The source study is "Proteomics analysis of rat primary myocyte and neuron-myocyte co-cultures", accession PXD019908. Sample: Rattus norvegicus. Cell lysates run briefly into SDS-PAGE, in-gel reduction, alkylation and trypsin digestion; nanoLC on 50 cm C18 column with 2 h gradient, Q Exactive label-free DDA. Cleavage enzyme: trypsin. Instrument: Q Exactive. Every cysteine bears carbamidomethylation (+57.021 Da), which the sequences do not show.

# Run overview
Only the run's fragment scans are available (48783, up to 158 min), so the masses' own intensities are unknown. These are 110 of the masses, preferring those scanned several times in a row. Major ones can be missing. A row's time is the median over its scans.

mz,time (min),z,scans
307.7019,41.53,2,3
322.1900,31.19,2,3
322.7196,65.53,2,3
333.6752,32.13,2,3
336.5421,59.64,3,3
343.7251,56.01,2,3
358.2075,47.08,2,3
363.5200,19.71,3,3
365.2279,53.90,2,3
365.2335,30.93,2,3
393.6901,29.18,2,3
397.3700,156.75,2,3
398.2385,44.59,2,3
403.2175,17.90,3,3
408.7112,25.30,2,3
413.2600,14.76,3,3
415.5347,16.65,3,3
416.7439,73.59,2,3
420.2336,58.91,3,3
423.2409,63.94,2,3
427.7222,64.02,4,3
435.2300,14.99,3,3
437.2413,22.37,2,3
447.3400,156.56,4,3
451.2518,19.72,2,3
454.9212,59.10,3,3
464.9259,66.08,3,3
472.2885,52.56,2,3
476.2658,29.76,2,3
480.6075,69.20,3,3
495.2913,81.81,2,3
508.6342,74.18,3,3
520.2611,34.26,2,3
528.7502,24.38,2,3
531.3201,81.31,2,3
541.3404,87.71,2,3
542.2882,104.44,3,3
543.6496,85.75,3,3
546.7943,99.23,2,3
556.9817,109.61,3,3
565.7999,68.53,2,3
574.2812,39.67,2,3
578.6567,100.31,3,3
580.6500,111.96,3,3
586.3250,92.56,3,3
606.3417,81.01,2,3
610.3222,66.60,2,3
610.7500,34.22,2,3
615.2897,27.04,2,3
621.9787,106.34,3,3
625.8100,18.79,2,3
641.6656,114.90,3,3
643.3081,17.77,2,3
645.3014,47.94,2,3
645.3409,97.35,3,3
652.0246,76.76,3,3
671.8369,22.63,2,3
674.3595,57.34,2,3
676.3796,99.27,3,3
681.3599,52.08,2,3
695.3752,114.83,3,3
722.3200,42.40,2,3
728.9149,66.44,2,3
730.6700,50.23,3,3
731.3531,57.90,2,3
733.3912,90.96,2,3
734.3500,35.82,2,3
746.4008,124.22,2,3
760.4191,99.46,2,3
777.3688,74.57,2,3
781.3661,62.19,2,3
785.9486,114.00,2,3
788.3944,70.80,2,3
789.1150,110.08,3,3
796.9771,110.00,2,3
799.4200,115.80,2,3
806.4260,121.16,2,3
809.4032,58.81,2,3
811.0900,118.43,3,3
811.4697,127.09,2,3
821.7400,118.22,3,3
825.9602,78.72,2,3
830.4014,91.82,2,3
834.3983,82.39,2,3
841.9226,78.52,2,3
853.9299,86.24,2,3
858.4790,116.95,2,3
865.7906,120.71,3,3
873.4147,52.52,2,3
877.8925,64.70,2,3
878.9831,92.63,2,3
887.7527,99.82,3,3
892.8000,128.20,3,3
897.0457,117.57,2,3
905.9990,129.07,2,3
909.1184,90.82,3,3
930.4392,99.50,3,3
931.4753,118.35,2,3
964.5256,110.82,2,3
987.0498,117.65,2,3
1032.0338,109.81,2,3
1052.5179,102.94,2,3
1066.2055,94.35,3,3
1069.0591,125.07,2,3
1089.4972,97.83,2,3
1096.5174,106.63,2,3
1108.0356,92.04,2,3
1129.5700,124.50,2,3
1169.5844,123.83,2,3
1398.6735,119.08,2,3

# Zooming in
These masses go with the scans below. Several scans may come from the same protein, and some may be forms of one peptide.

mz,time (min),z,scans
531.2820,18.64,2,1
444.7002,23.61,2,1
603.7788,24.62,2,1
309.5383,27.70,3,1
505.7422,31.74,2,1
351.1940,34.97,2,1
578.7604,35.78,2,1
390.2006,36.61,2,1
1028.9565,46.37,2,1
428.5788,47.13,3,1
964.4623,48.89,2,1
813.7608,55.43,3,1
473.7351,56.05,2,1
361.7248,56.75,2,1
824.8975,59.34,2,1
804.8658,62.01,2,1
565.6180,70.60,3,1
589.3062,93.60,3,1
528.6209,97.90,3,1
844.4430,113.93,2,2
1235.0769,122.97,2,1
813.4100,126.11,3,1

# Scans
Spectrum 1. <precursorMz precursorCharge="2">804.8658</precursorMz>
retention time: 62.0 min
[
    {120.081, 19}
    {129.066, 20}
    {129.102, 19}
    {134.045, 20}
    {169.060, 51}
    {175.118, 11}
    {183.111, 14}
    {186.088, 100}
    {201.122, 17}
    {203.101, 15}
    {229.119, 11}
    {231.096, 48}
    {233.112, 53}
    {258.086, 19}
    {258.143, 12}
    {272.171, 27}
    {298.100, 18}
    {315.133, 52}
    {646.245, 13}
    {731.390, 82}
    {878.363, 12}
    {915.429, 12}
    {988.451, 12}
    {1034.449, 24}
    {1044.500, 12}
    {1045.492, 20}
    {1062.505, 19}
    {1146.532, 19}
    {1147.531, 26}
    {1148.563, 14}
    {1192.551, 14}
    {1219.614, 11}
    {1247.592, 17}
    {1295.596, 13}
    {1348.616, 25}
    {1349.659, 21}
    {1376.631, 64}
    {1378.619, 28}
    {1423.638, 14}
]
Sequence: GQEFLRPCGTTEVD (99%)
What each peak is:
mz,ion
186.09,b2+
731.39,b6+
1376.63,b12+
233.11,y2+
315.13,b3+
169.06,b2-NH3+
1147.53,y10+
1034.45,y9+
1045.49,b9+
134.05,y1+
1146.53,b10+
120.08,F immonium
298.10,b3-NH3+
201.12,int. EV-CO
1247.59,b11+
1423.64,y12+
878.36,y8+
988.45,b8+
229.12,int. EV

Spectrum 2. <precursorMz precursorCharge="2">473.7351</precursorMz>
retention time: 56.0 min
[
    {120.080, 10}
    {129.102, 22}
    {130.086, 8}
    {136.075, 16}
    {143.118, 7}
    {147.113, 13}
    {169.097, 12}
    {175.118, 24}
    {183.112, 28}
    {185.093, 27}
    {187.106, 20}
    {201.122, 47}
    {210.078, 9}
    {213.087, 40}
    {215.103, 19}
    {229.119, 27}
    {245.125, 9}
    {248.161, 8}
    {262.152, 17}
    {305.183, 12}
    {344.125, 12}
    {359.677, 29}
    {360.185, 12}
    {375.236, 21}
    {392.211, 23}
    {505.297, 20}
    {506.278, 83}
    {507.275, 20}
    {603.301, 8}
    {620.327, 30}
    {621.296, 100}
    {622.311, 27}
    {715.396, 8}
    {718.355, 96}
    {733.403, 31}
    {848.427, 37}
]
Sequence: LDPDMISR (99%)
What each peak is:
mz,ion
621.30,y5+
718.36,y6+
506.28,y4+
201.12,a2+
213.09,int. DP
359.68,y6++
185.09,int. DP-CO
229.12,b2+
175.12,y1+
375.24,y3+
262.15,y2+
344.13,int. PDM
245.13,y2-NH3+
603.30,y5-H2O+

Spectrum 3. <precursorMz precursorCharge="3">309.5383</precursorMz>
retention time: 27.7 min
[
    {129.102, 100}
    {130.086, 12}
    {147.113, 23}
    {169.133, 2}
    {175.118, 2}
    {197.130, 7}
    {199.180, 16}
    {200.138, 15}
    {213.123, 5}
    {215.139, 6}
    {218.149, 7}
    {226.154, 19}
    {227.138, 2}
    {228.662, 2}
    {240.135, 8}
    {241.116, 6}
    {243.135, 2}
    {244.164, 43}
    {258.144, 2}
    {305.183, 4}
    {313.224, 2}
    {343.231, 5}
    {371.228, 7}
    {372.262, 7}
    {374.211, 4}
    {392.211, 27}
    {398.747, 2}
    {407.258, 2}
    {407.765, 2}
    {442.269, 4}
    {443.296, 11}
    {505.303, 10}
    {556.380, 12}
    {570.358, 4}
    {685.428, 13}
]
Sequence: IKEIAKPK (99%)
What each peak is:
mz,ion
129.10,y1-H2O+
244.16,y2+
147.11,y1+
226.15,y2-H2O+
685.43,y6+
130.09,y1-NH3+
556.38,y5+
443.30,y4+
372.26,y3+
371.23,b3+
343.23,a3+
227.14,y2-NH3+
313.22,int. IAK
398.75,y7-NH3++
407.26,y7++

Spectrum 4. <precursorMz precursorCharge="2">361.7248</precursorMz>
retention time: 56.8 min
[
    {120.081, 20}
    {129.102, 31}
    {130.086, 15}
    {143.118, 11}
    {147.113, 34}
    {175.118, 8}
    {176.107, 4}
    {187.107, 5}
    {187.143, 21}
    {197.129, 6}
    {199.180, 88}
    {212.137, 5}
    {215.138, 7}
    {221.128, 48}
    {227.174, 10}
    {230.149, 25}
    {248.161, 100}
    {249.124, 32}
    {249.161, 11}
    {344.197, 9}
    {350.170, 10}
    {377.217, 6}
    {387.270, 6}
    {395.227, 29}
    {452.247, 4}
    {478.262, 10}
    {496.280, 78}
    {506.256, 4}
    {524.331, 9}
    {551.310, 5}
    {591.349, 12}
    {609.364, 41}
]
Sequence: unidentified

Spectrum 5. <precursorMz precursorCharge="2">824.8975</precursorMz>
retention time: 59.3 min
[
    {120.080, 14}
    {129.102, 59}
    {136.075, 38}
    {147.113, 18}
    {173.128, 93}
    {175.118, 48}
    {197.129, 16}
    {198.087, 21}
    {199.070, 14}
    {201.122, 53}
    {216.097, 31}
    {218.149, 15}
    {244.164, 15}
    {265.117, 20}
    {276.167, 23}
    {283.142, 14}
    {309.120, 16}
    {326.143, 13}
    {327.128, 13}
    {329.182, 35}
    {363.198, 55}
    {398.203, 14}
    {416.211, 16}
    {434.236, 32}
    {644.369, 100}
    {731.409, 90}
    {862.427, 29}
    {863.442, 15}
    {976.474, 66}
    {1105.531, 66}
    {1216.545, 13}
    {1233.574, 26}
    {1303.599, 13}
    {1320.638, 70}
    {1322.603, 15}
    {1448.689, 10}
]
Sequence: SLQSQENMSPLASTR (99%)
What each peak is:
mz,ion
644.37,y6+
173.13,a2+
731.41,y7+
1320.64,y12+
1105.53,y10+
976.47,y9+
363.20,y3+
201.12,b2+
175.12,y1+
329.18,b3+
434.24,y4+
216.10,int. QS
1233.57,y11+
276.17,y2+
198.09,int. QS-H2O
416.21,b4+
398.20,b4-H2O+
1303.60,y12-NH3+
1216.55,y11-NH3+
1448.69,y13+

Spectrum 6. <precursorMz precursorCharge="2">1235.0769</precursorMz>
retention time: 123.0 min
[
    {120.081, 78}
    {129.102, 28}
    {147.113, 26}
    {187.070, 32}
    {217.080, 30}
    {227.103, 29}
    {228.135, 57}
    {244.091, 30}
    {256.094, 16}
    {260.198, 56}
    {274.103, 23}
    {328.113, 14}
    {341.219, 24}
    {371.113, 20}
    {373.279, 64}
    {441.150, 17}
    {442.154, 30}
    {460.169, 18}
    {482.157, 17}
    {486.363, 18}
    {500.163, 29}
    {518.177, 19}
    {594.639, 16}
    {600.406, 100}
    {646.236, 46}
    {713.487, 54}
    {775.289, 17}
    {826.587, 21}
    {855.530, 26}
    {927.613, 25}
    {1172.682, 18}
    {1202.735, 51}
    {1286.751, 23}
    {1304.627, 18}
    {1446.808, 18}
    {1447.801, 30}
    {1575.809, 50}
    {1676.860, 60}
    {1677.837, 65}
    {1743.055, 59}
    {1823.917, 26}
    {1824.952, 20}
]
Sequence: GESEDGAFTECNNMTLINLLLK (99%)
What each peak is:
mz,ion
600.41,y5+
120.08,F immonium
373.28,y3+
1676.86,y14+
228.14,int. IN
260.20,y2+
713.49,y6+
1575.81,y13+
646.24,b7+
187.07,b2+
217.08,int. ES
1447.80,y12+ iso1
244.09,int. DGA
500.16,b5-H2O+
129.10,y1-H2O+
147.11,y1+
1823.92,y15+
927.61,y8+
341.22,int. LIN
1286.75,y11+
274.10,b3+
826.59,y7+
518.18,b5+
1446.81,y12+
486.36,y4+
775.29,b8-H2O+
256.09,b3-H2O+

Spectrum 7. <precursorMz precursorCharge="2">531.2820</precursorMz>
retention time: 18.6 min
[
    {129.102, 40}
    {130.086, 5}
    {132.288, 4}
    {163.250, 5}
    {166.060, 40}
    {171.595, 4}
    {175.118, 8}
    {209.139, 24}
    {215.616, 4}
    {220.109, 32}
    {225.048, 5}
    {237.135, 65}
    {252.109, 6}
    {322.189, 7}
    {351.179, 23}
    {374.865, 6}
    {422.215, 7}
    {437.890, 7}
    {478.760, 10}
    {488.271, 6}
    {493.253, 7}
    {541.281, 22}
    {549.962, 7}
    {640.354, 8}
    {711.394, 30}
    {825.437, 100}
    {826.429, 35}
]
Sequence: VHNAVAHGTR (99%)
What each peak is:
mz,ion
825.44,y8+
237.14,b2+
711.39,y7+
209.14,a2+
351.18,b3+
541.28,y5+
640.35,y6+
175.12,y1+
422.22,b4+
252.11,int. HN

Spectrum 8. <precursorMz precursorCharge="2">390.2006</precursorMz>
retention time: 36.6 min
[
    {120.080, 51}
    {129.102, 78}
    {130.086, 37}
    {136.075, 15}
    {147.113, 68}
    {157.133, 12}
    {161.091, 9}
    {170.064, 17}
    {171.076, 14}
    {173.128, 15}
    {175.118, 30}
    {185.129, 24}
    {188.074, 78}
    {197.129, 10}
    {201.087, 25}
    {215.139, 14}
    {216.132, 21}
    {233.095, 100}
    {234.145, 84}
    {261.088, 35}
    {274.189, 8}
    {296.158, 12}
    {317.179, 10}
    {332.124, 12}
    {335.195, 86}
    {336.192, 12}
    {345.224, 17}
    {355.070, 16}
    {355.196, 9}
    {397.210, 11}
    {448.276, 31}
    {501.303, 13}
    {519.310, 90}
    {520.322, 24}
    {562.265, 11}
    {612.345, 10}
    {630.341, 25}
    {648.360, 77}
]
Sequence: MEALTSK (99%)
What each peak is:
mz,ion
233.10,a2+
519.31,y5+
335.20,y3+
234.15,y2+
129.10,y1-H2O+
648.36,y6+
147.11,y1+
130.09,y1-NH3+
261.09,b2+
448.28,y4+
201.09,int. EA
630.34,y6-H2O+
185.13,int. AL
216.13,y2-H2O+
215.14,int. LT
501.30,y5-H2O+
157.13,int. AL-CO
332.12,b3+
197.13,int. LT-H2O
317.18,y3-H2O+

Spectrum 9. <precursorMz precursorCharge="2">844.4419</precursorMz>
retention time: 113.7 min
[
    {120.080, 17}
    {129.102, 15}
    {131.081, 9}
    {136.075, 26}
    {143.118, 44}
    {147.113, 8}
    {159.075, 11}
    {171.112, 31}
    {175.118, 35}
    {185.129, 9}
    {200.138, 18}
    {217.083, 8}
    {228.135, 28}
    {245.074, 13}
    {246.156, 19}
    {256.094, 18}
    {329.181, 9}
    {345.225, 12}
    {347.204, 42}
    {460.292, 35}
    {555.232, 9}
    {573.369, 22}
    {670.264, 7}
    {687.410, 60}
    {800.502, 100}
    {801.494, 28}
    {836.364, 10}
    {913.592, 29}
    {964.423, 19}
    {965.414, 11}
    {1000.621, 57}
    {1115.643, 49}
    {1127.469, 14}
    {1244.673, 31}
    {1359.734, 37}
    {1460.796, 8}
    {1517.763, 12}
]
Sequence: GLGTDEDSILNLLTAR (99%)
What each peak is:
mz,ion
800.50,y7+
687.41,y6+
1000.62,y9+
1115.64,y10+
143.12,a2+
347.20,y3+
1359.73,y12+
460.29,y4+
175.12,y1+
171.11,b2+
1244.67,y11+
913.59,y8+
228.14,b3+
573.37,y5+
246.16,y2+
200.14,a3+
245.07,int. DE
1517.76,y14+
159.08,int. GT
131.08,int. GT-CO
329.18,b4+
555.23,b6-H2O+
217.08,int. TD
670.26,b7-H2O+

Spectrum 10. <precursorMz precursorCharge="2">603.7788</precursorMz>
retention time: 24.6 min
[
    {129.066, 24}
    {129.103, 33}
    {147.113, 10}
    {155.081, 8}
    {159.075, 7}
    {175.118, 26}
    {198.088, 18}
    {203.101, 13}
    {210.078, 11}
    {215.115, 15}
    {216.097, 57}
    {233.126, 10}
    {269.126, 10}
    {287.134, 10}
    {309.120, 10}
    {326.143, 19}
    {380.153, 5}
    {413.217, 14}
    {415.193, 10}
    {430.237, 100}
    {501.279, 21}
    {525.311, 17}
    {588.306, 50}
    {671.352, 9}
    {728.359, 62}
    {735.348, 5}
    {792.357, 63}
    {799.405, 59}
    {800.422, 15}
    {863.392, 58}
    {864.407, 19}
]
Sequence: GASQAGM[Oxidation]SAPGTR (99%)
What each peak is:
mz,ion
430.24,y4+
792.36,y8+
799.41,y9-CH4SO+
863.39,y9+
216.10,b3+
588.31,y6+
175.12,y1+
129.07,b2+
501.28,y5+
326.14,b4-H2O+
198.09,b3-H2O+
413.22,y4-NH3+
269.13,int. ASQ-H2O
415.19,b5+
287.13,int. ASQ
155.08,int. PG
159.08,int. AS
735.35,y7+

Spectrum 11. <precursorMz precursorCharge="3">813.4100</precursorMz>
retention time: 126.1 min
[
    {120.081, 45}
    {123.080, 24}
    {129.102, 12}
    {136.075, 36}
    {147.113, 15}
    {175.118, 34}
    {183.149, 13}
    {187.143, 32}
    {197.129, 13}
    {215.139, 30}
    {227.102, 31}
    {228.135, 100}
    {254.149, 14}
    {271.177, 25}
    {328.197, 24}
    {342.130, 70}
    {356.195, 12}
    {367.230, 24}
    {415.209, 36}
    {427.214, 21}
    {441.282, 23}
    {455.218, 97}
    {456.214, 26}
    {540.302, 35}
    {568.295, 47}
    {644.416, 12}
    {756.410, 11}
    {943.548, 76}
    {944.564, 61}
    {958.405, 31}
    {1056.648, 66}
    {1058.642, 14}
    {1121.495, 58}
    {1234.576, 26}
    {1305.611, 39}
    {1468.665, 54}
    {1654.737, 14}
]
Sequence: GGLAGLTLTSVYALYNNWEHMK (90%)
What each peak is:
mz,ion
228.14,b3+
1121.50,y8+
1468.67,y11+
1305.61,y10+
136.08,Y immonium
415.21,y3+
958.41,y7+
1234.58,y9+
328.20,a5+
147.11,y1+
1654.74,y13+
129.10,y1-H2O+
356.20,b5+

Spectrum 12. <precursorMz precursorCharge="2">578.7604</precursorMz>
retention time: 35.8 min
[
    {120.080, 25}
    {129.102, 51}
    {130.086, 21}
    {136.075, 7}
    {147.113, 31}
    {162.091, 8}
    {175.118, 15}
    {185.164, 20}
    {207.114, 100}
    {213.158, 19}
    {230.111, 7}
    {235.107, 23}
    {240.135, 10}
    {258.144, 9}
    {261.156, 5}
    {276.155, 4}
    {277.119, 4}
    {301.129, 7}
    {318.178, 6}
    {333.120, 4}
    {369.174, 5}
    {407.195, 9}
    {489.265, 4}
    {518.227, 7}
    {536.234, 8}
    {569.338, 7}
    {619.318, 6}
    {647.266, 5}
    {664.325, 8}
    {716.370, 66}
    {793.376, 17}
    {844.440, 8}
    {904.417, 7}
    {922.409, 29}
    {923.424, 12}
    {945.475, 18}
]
Sequence: SFEEKEMEK (99%)
What each peak is:
mz,ion
207.11,a2+
129.10,y1-H2O+
147.11,y1+
922.41,y7+
120.08,F immonium
235.11,b2+
130.09,y1-NH3+
793.38,y6+
258.14,y2-H2O+
407.20,y3+
664.33,y5+
536.23,y4+
518.23,y4-H2O+
904.42,y7-H2O+
276.16,y2+
277.12,int. FE

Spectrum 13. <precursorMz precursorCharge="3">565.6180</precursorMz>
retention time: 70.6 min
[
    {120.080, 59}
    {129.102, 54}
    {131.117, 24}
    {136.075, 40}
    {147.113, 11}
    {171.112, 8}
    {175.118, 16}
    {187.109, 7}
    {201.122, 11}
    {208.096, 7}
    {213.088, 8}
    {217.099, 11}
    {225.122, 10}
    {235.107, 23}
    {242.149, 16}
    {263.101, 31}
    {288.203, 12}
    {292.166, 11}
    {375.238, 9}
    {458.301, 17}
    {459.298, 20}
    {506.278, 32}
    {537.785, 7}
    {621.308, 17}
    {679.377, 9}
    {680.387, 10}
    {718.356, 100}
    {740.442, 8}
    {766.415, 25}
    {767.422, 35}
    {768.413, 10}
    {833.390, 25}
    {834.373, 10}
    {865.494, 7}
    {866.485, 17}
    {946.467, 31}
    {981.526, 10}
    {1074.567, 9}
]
Compared with scan 2, this peptide measures about 748.38 Da heavier. The peaks in common include that scan's y1+, y3+, y4+, y5+ and y6+.
Sequence: LQDTYKLDPDMISR (99%)
What each peak is:
mz,ion
718.36,y6+
136.08,Y immonium
506.28,y4+
946.47,y8+
833.39,y7+
621.31,y5+
242.15,b2+
175.12,y1+
292.17,int. YK
225.12,b2-NH3+
1074.57,b9+
375.24,y3+
213.09,int. DP
537.79,b9++

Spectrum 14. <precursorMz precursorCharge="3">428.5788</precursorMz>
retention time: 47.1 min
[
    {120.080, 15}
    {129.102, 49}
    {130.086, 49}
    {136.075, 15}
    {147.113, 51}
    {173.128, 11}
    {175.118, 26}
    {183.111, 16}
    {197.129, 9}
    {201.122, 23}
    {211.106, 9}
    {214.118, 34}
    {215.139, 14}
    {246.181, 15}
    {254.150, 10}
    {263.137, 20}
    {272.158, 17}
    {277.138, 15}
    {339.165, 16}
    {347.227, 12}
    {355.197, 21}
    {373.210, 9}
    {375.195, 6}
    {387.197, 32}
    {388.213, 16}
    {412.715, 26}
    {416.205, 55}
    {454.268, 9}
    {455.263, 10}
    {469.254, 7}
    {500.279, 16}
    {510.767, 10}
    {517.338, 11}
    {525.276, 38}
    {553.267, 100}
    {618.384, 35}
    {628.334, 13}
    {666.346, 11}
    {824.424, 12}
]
Sequence: RMQHITGLTVK (99%)
What each peak is:
mz,ion
553.27,b4+
416.21,b3+
147.11,y1+
130.09,y1-NH3+
129.10,y1-H2O+
618.38,y6+
412.72,b7++
201.12,int. TV
272.16,int. ITG
183.11,int. TV-H2O
388.21,a3+
246.18,y2+
277.14,b4++
215.14,int. IT
824.42,b7+
347.23,y3+
517.34,y5+
666.35,b5+
173.13,int. TV-CO
254.15,int. ITG-H2O
510.77,b9-H2O++
373.21,int. TGLT
197.13,int. IT-H2O
469.25,b8++
375.20,b6-H2O++

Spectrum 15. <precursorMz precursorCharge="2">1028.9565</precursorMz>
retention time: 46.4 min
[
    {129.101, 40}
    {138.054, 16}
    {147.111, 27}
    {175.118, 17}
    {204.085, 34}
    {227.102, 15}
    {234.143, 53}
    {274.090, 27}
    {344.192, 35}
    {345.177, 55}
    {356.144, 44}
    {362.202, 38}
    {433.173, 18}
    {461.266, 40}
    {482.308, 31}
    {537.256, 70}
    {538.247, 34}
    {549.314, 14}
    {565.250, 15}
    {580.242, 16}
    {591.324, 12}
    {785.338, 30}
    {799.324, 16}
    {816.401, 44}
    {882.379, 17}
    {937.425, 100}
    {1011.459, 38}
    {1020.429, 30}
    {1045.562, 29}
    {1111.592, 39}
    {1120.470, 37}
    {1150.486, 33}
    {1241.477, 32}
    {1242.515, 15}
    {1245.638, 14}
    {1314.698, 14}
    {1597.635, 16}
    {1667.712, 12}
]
Sequence: HRQDWVDSGCPEEVQSK (99%)
What each peak is:
mz,ion
937.43,b7+
537.26,b4+
345.18,y3-NH3+
234.14,y2+
356.14,int. PEE
816.40,y7+
129.10,y1-H2O+
461.27,y4+
362.20,y3+
1120.47,y10+
344.19,y3-H2O+
1020.43,parent-NH3++
147.11,y1+
882.38,y15++
227.10,int. PE

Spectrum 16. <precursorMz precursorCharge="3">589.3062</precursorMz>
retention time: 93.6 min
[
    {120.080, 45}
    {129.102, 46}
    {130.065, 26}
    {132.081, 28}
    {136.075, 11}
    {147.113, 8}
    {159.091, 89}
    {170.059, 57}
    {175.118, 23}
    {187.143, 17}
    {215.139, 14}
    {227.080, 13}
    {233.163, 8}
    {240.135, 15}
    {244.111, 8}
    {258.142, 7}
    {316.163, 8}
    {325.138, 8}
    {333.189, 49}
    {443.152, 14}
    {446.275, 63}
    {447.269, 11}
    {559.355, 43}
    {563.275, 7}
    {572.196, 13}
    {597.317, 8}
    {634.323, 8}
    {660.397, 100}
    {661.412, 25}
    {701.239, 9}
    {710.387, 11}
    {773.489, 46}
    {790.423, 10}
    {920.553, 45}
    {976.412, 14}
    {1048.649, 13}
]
Sequence: WGTDEEKFITILGTR (99%)
What each peak is:
mz,ion
660.40,y6+
159.09,W immonium
446.28,y4+
333.19,y3+
773.49,y7+
920.55,y8+
120.08,F immonium
559.36,y5+
175.12,y1+
187.14,int. IT-CO
976.41,b8-NH3+
215.14,int. IT
1048.65,y9+
790.42,y14++
244.11,b2+
316.16,y3-NH3+

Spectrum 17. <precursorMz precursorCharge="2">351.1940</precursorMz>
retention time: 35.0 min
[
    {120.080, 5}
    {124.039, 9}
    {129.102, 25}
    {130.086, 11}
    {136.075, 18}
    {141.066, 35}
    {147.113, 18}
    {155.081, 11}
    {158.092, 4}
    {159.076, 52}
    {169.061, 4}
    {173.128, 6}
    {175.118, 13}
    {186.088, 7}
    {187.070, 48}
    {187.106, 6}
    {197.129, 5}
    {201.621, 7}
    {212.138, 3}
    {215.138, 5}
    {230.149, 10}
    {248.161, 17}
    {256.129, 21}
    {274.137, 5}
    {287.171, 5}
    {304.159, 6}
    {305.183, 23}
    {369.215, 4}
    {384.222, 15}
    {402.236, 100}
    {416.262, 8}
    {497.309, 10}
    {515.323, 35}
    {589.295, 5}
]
Sequence: GELPGTK (99%)
What each peak is:
mz,ion
402.24,y4+
159.08,a2+
187.07,b2+
515.32,y5+
129.10,y1-H2O+
305.18,y3+
256.13,int. PGT
147.11,y1+
248.16,y2+
384.22,y4-H2O+
130.09,y1-NH3+
155.08,int. PG
497.31,y5-H2O+
230.15,y2-H2O+
201.62,y4++
287.17,y3-H2O+
169.06,b2-H2O+
369.22,int. LPGT

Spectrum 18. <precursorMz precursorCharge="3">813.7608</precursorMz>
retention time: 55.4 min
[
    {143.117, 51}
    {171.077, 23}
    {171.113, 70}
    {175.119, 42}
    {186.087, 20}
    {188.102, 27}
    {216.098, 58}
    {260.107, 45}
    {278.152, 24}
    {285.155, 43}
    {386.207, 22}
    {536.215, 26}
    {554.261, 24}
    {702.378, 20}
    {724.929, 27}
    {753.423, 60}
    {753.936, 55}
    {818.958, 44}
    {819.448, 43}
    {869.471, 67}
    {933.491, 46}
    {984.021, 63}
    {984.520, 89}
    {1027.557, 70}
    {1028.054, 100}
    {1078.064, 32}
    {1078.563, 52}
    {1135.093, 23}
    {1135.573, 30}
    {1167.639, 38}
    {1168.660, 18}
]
Sequence: VANTSTQTMGPR[Dimethyl]PAAAATAATPAVR (35%)
What each peak is:
mz,ion
1028.05,y21++ iso1
984.52,y20++ iso1
171.11,b2+
1027.56,y21++
869.47,y18++
984.02,y20++
753.42,y16++
216.10,int. NT
1078.56,y22++ iso1
143.12,a2+
933.49,y19++
818.96,y17++
285.16,b3+
175.12,y1+
1167.64,y13+
1078.06,y22++
188.10,int. NT-CO
724.93,y15++
1135.09,y23++
386.21,b4+
186.09,int. AN

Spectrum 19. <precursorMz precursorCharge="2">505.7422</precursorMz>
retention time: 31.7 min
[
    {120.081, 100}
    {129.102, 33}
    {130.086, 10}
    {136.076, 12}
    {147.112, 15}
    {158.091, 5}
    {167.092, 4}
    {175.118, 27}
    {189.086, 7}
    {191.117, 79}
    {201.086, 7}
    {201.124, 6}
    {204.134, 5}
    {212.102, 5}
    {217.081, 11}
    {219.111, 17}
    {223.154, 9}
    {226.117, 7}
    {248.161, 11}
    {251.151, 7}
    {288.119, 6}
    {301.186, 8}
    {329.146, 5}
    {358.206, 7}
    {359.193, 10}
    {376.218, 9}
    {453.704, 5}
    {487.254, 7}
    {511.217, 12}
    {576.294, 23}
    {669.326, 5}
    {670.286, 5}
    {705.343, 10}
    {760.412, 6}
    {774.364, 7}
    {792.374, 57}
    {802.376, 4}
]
Sequence: AFSEAEQTK (99%)
What each peak is:
mz,ion
120.08,F immonium
191.12,a2+
792.37,y7+
129.10,y1-H2O+
576.29,y5+
219.11,b2+
147.11,y1+
248.16,y2+
217.08,int. SE
705.34,y6+
359.19,y3-NH3+
130.09,y1-NH3+
376.22,y3+
358.21,y3-H2O+
201.09,int. EA
774.36,y7-H2O+
189.09,int. SE-CO
487.25,y4-H2O+
288.12,int. SEA
329.15,int. AEQ

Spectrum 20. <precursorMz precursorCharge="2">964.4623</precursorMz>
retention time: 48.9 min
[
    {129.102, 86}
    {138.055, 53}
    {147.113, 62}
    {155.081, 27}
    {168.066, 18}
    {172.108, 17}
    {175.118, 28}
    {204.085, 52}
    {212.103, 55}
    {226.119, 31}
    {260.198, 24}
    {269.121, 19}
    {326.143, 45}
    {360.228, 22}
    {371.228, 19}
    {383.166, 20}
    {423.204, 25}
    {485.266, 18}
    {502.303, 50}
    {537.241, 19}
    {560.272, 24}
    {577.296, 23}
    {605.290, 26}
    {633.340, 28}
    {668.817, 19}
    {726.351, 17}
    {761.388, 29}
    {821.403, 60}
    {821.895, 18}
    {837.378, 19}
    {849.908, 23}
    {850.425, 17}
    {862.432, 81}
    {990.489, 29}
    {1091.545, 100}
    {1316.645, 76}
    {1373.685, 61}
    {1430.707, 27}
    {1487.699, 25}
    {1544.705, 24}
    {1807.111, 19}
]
Sequence: ASAGPGGGGPQTQTQMNQLK (99%)
What each peak is:
mz,ion
1091.55,y9+
129.10,y1-H2O+
862.43,y7+
1316.65,y11+
147.11,y1+
1373.69,y12+
821.40,y16++
212.10,b3-H2O+
502.30,y4+
326.14,int. PGGGG
226.12,int. PQ
990.49,y8+
761.39,y6+
633.34,y5+
1430.71,y13+
155.08,int. GP
1487.70,y14+
423.20,b6-H2O+
260.20,y2+
849.91,y17++
269.12,b4-H2O+
537.24,b8-H2O+
371.23,y3-NH3+
837.38,b11+
485.27,y4-NH3+

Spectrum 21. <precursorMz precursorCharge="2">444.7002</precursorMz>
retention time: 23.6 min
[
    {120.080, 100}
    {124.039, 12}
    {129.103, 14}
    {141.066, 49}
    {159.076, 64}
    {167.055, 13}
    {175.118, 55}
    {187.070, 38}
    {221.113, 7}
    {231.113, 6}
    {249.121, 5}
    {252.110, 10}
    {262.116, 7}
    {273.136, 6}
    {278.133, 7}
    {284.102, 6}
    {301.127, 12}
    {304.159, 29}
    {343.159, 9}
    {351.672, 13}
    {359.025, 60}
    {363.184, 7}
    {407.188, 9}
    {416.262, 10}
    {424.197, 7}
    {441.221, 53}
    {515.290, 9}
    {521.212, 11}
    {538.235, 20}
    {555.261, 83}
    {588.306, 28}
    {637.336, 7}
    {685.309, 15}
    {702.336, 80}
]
Sequence: GEFNHER (99%)
What each peak is:
mz,ion
120.08,F immonium
555.26,y4+
702.34,y5+
159.08,a2+
175.12,y1+
441.22,y3+
187.07,b2+
304.16,y2+
538.24,y4-NH3+
685.31,y5-NH3+
351.67,y5++
252.11,int. NH
407.19,y6-H2O++
343.16,y5-NH3++
424.20,y3-NH3+
262.12,int. FN
278.13,y4++

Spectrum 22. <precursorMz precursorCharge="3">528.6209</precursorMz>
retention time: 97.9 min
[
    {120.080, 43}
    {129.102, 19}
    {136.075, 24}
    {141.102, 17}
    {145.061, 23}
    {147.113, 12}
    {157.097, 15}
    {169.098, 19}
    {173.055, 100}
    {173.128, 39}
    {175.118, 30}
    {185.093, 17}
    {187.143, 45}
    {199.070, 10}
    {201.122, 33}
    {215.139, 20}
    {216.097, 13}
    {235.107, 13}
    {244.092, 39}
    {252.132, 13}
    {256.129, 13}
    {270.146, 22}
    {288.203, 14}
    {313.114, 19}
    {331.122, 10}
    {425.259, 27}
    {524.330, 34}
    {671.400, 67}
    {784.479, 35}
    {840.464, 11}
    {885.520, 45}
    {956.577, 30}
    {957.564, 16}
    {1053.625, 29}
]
Sequence: DGASLSPATLFVHIR (99%)
What each peak is:
mz,ion
173.06,b2+
671.40,y5+
885.52,y7+
187.14,int. TL-CO
120.08,F immonium
173.13,int. SL-CO
244.09,b3+
784.48,y6+
524.33,y4+
201.12,int. SL
956.58,y8+
175.12,y1+
1053.63,y9+
425.26,y3+
145.06,a2+
270.15,int. PAT
215.14,int. TL
169.10,int. PA
313.11,b4-H2O+
185.09,int. SP
141.10,int. PA-CO
157.10,int. SP-CO
288.20,y2+
252.13,int. PAT-H2O
256.13,int. SPA
216.10,a3+
331.12,b4+

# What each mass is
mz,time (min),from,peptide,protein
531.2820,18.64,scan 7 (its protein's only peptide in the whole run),VHNAVAHGTR,Alpk2 (rests on one peptide)
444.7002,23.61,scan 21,GEFNHER,Atp1b1
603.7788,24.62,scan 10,GASQAGM[Oxidation]SAPGTR,Cnn3
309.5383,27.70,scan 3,IKEIAKPK,P4ha2
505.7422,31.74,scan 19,AFSEAEQTK,Bzw2
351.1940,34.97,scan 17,GELPGTK,P4ha2
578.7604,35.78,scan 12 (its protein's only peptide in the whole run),SFEEKEMEK,Ryr1 (rests on one peptide)
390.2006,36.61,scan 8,MEALTSK,P4ha2
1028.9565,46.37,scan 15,HRQDWVDSGCPEEVQSK,Plxdc2
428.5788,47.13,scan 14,RMQHITGLTVK,P4ha2
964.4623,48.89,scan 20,ASAGPGGGGPQTQTQMNQLK,Ddx6
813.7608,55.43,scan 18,VANTSTQTMGPR[Dimethyl]PAAAATAATPAVR (only a guess),"Pabpc1, if the peptide is right"
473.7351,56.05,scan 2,LDPDMISR,P4ha2
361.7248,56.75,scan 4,no label,-
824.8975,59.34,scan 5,SLQSQENMSPLASTR,Endod1
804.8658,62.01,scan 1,GQEFLRPCGTTEVD,P4ha2
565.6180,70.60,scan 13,LQDTYKLDPDMISR,P4ha2
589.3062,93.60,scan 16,WGTDEEKFITILGTR,Anxa5
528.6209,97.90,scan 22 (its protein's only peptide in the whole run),DGASLSPATLFVHIR,Plcd3 (rests on one peptide)
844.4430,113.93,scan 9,GLGTDEDSILNLLTAR,Anxa5
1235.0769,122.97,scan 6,GESEDGAFTECNNMTLINLLLK,Dpagt1
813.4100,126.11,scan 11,GGLAGLTLTSVYALYNNWEHMK,Timm23

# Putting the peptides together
- Scans 1, 2, 3, 8, 13, 14 and 17: 7 peptides of procollagen-proline 4-dioxygenase (P4ha2, A0A8I6ACJ4). These scans cover residues 65-71, 139-159, 353-360, 401-411 and 520-533 of its 533 residues.
- Scans 9 and 16: 2 peptides of Annexin A5 (Anxa5, P14668). These scans cover residues 28-43 and 185-199 of its 319 residues.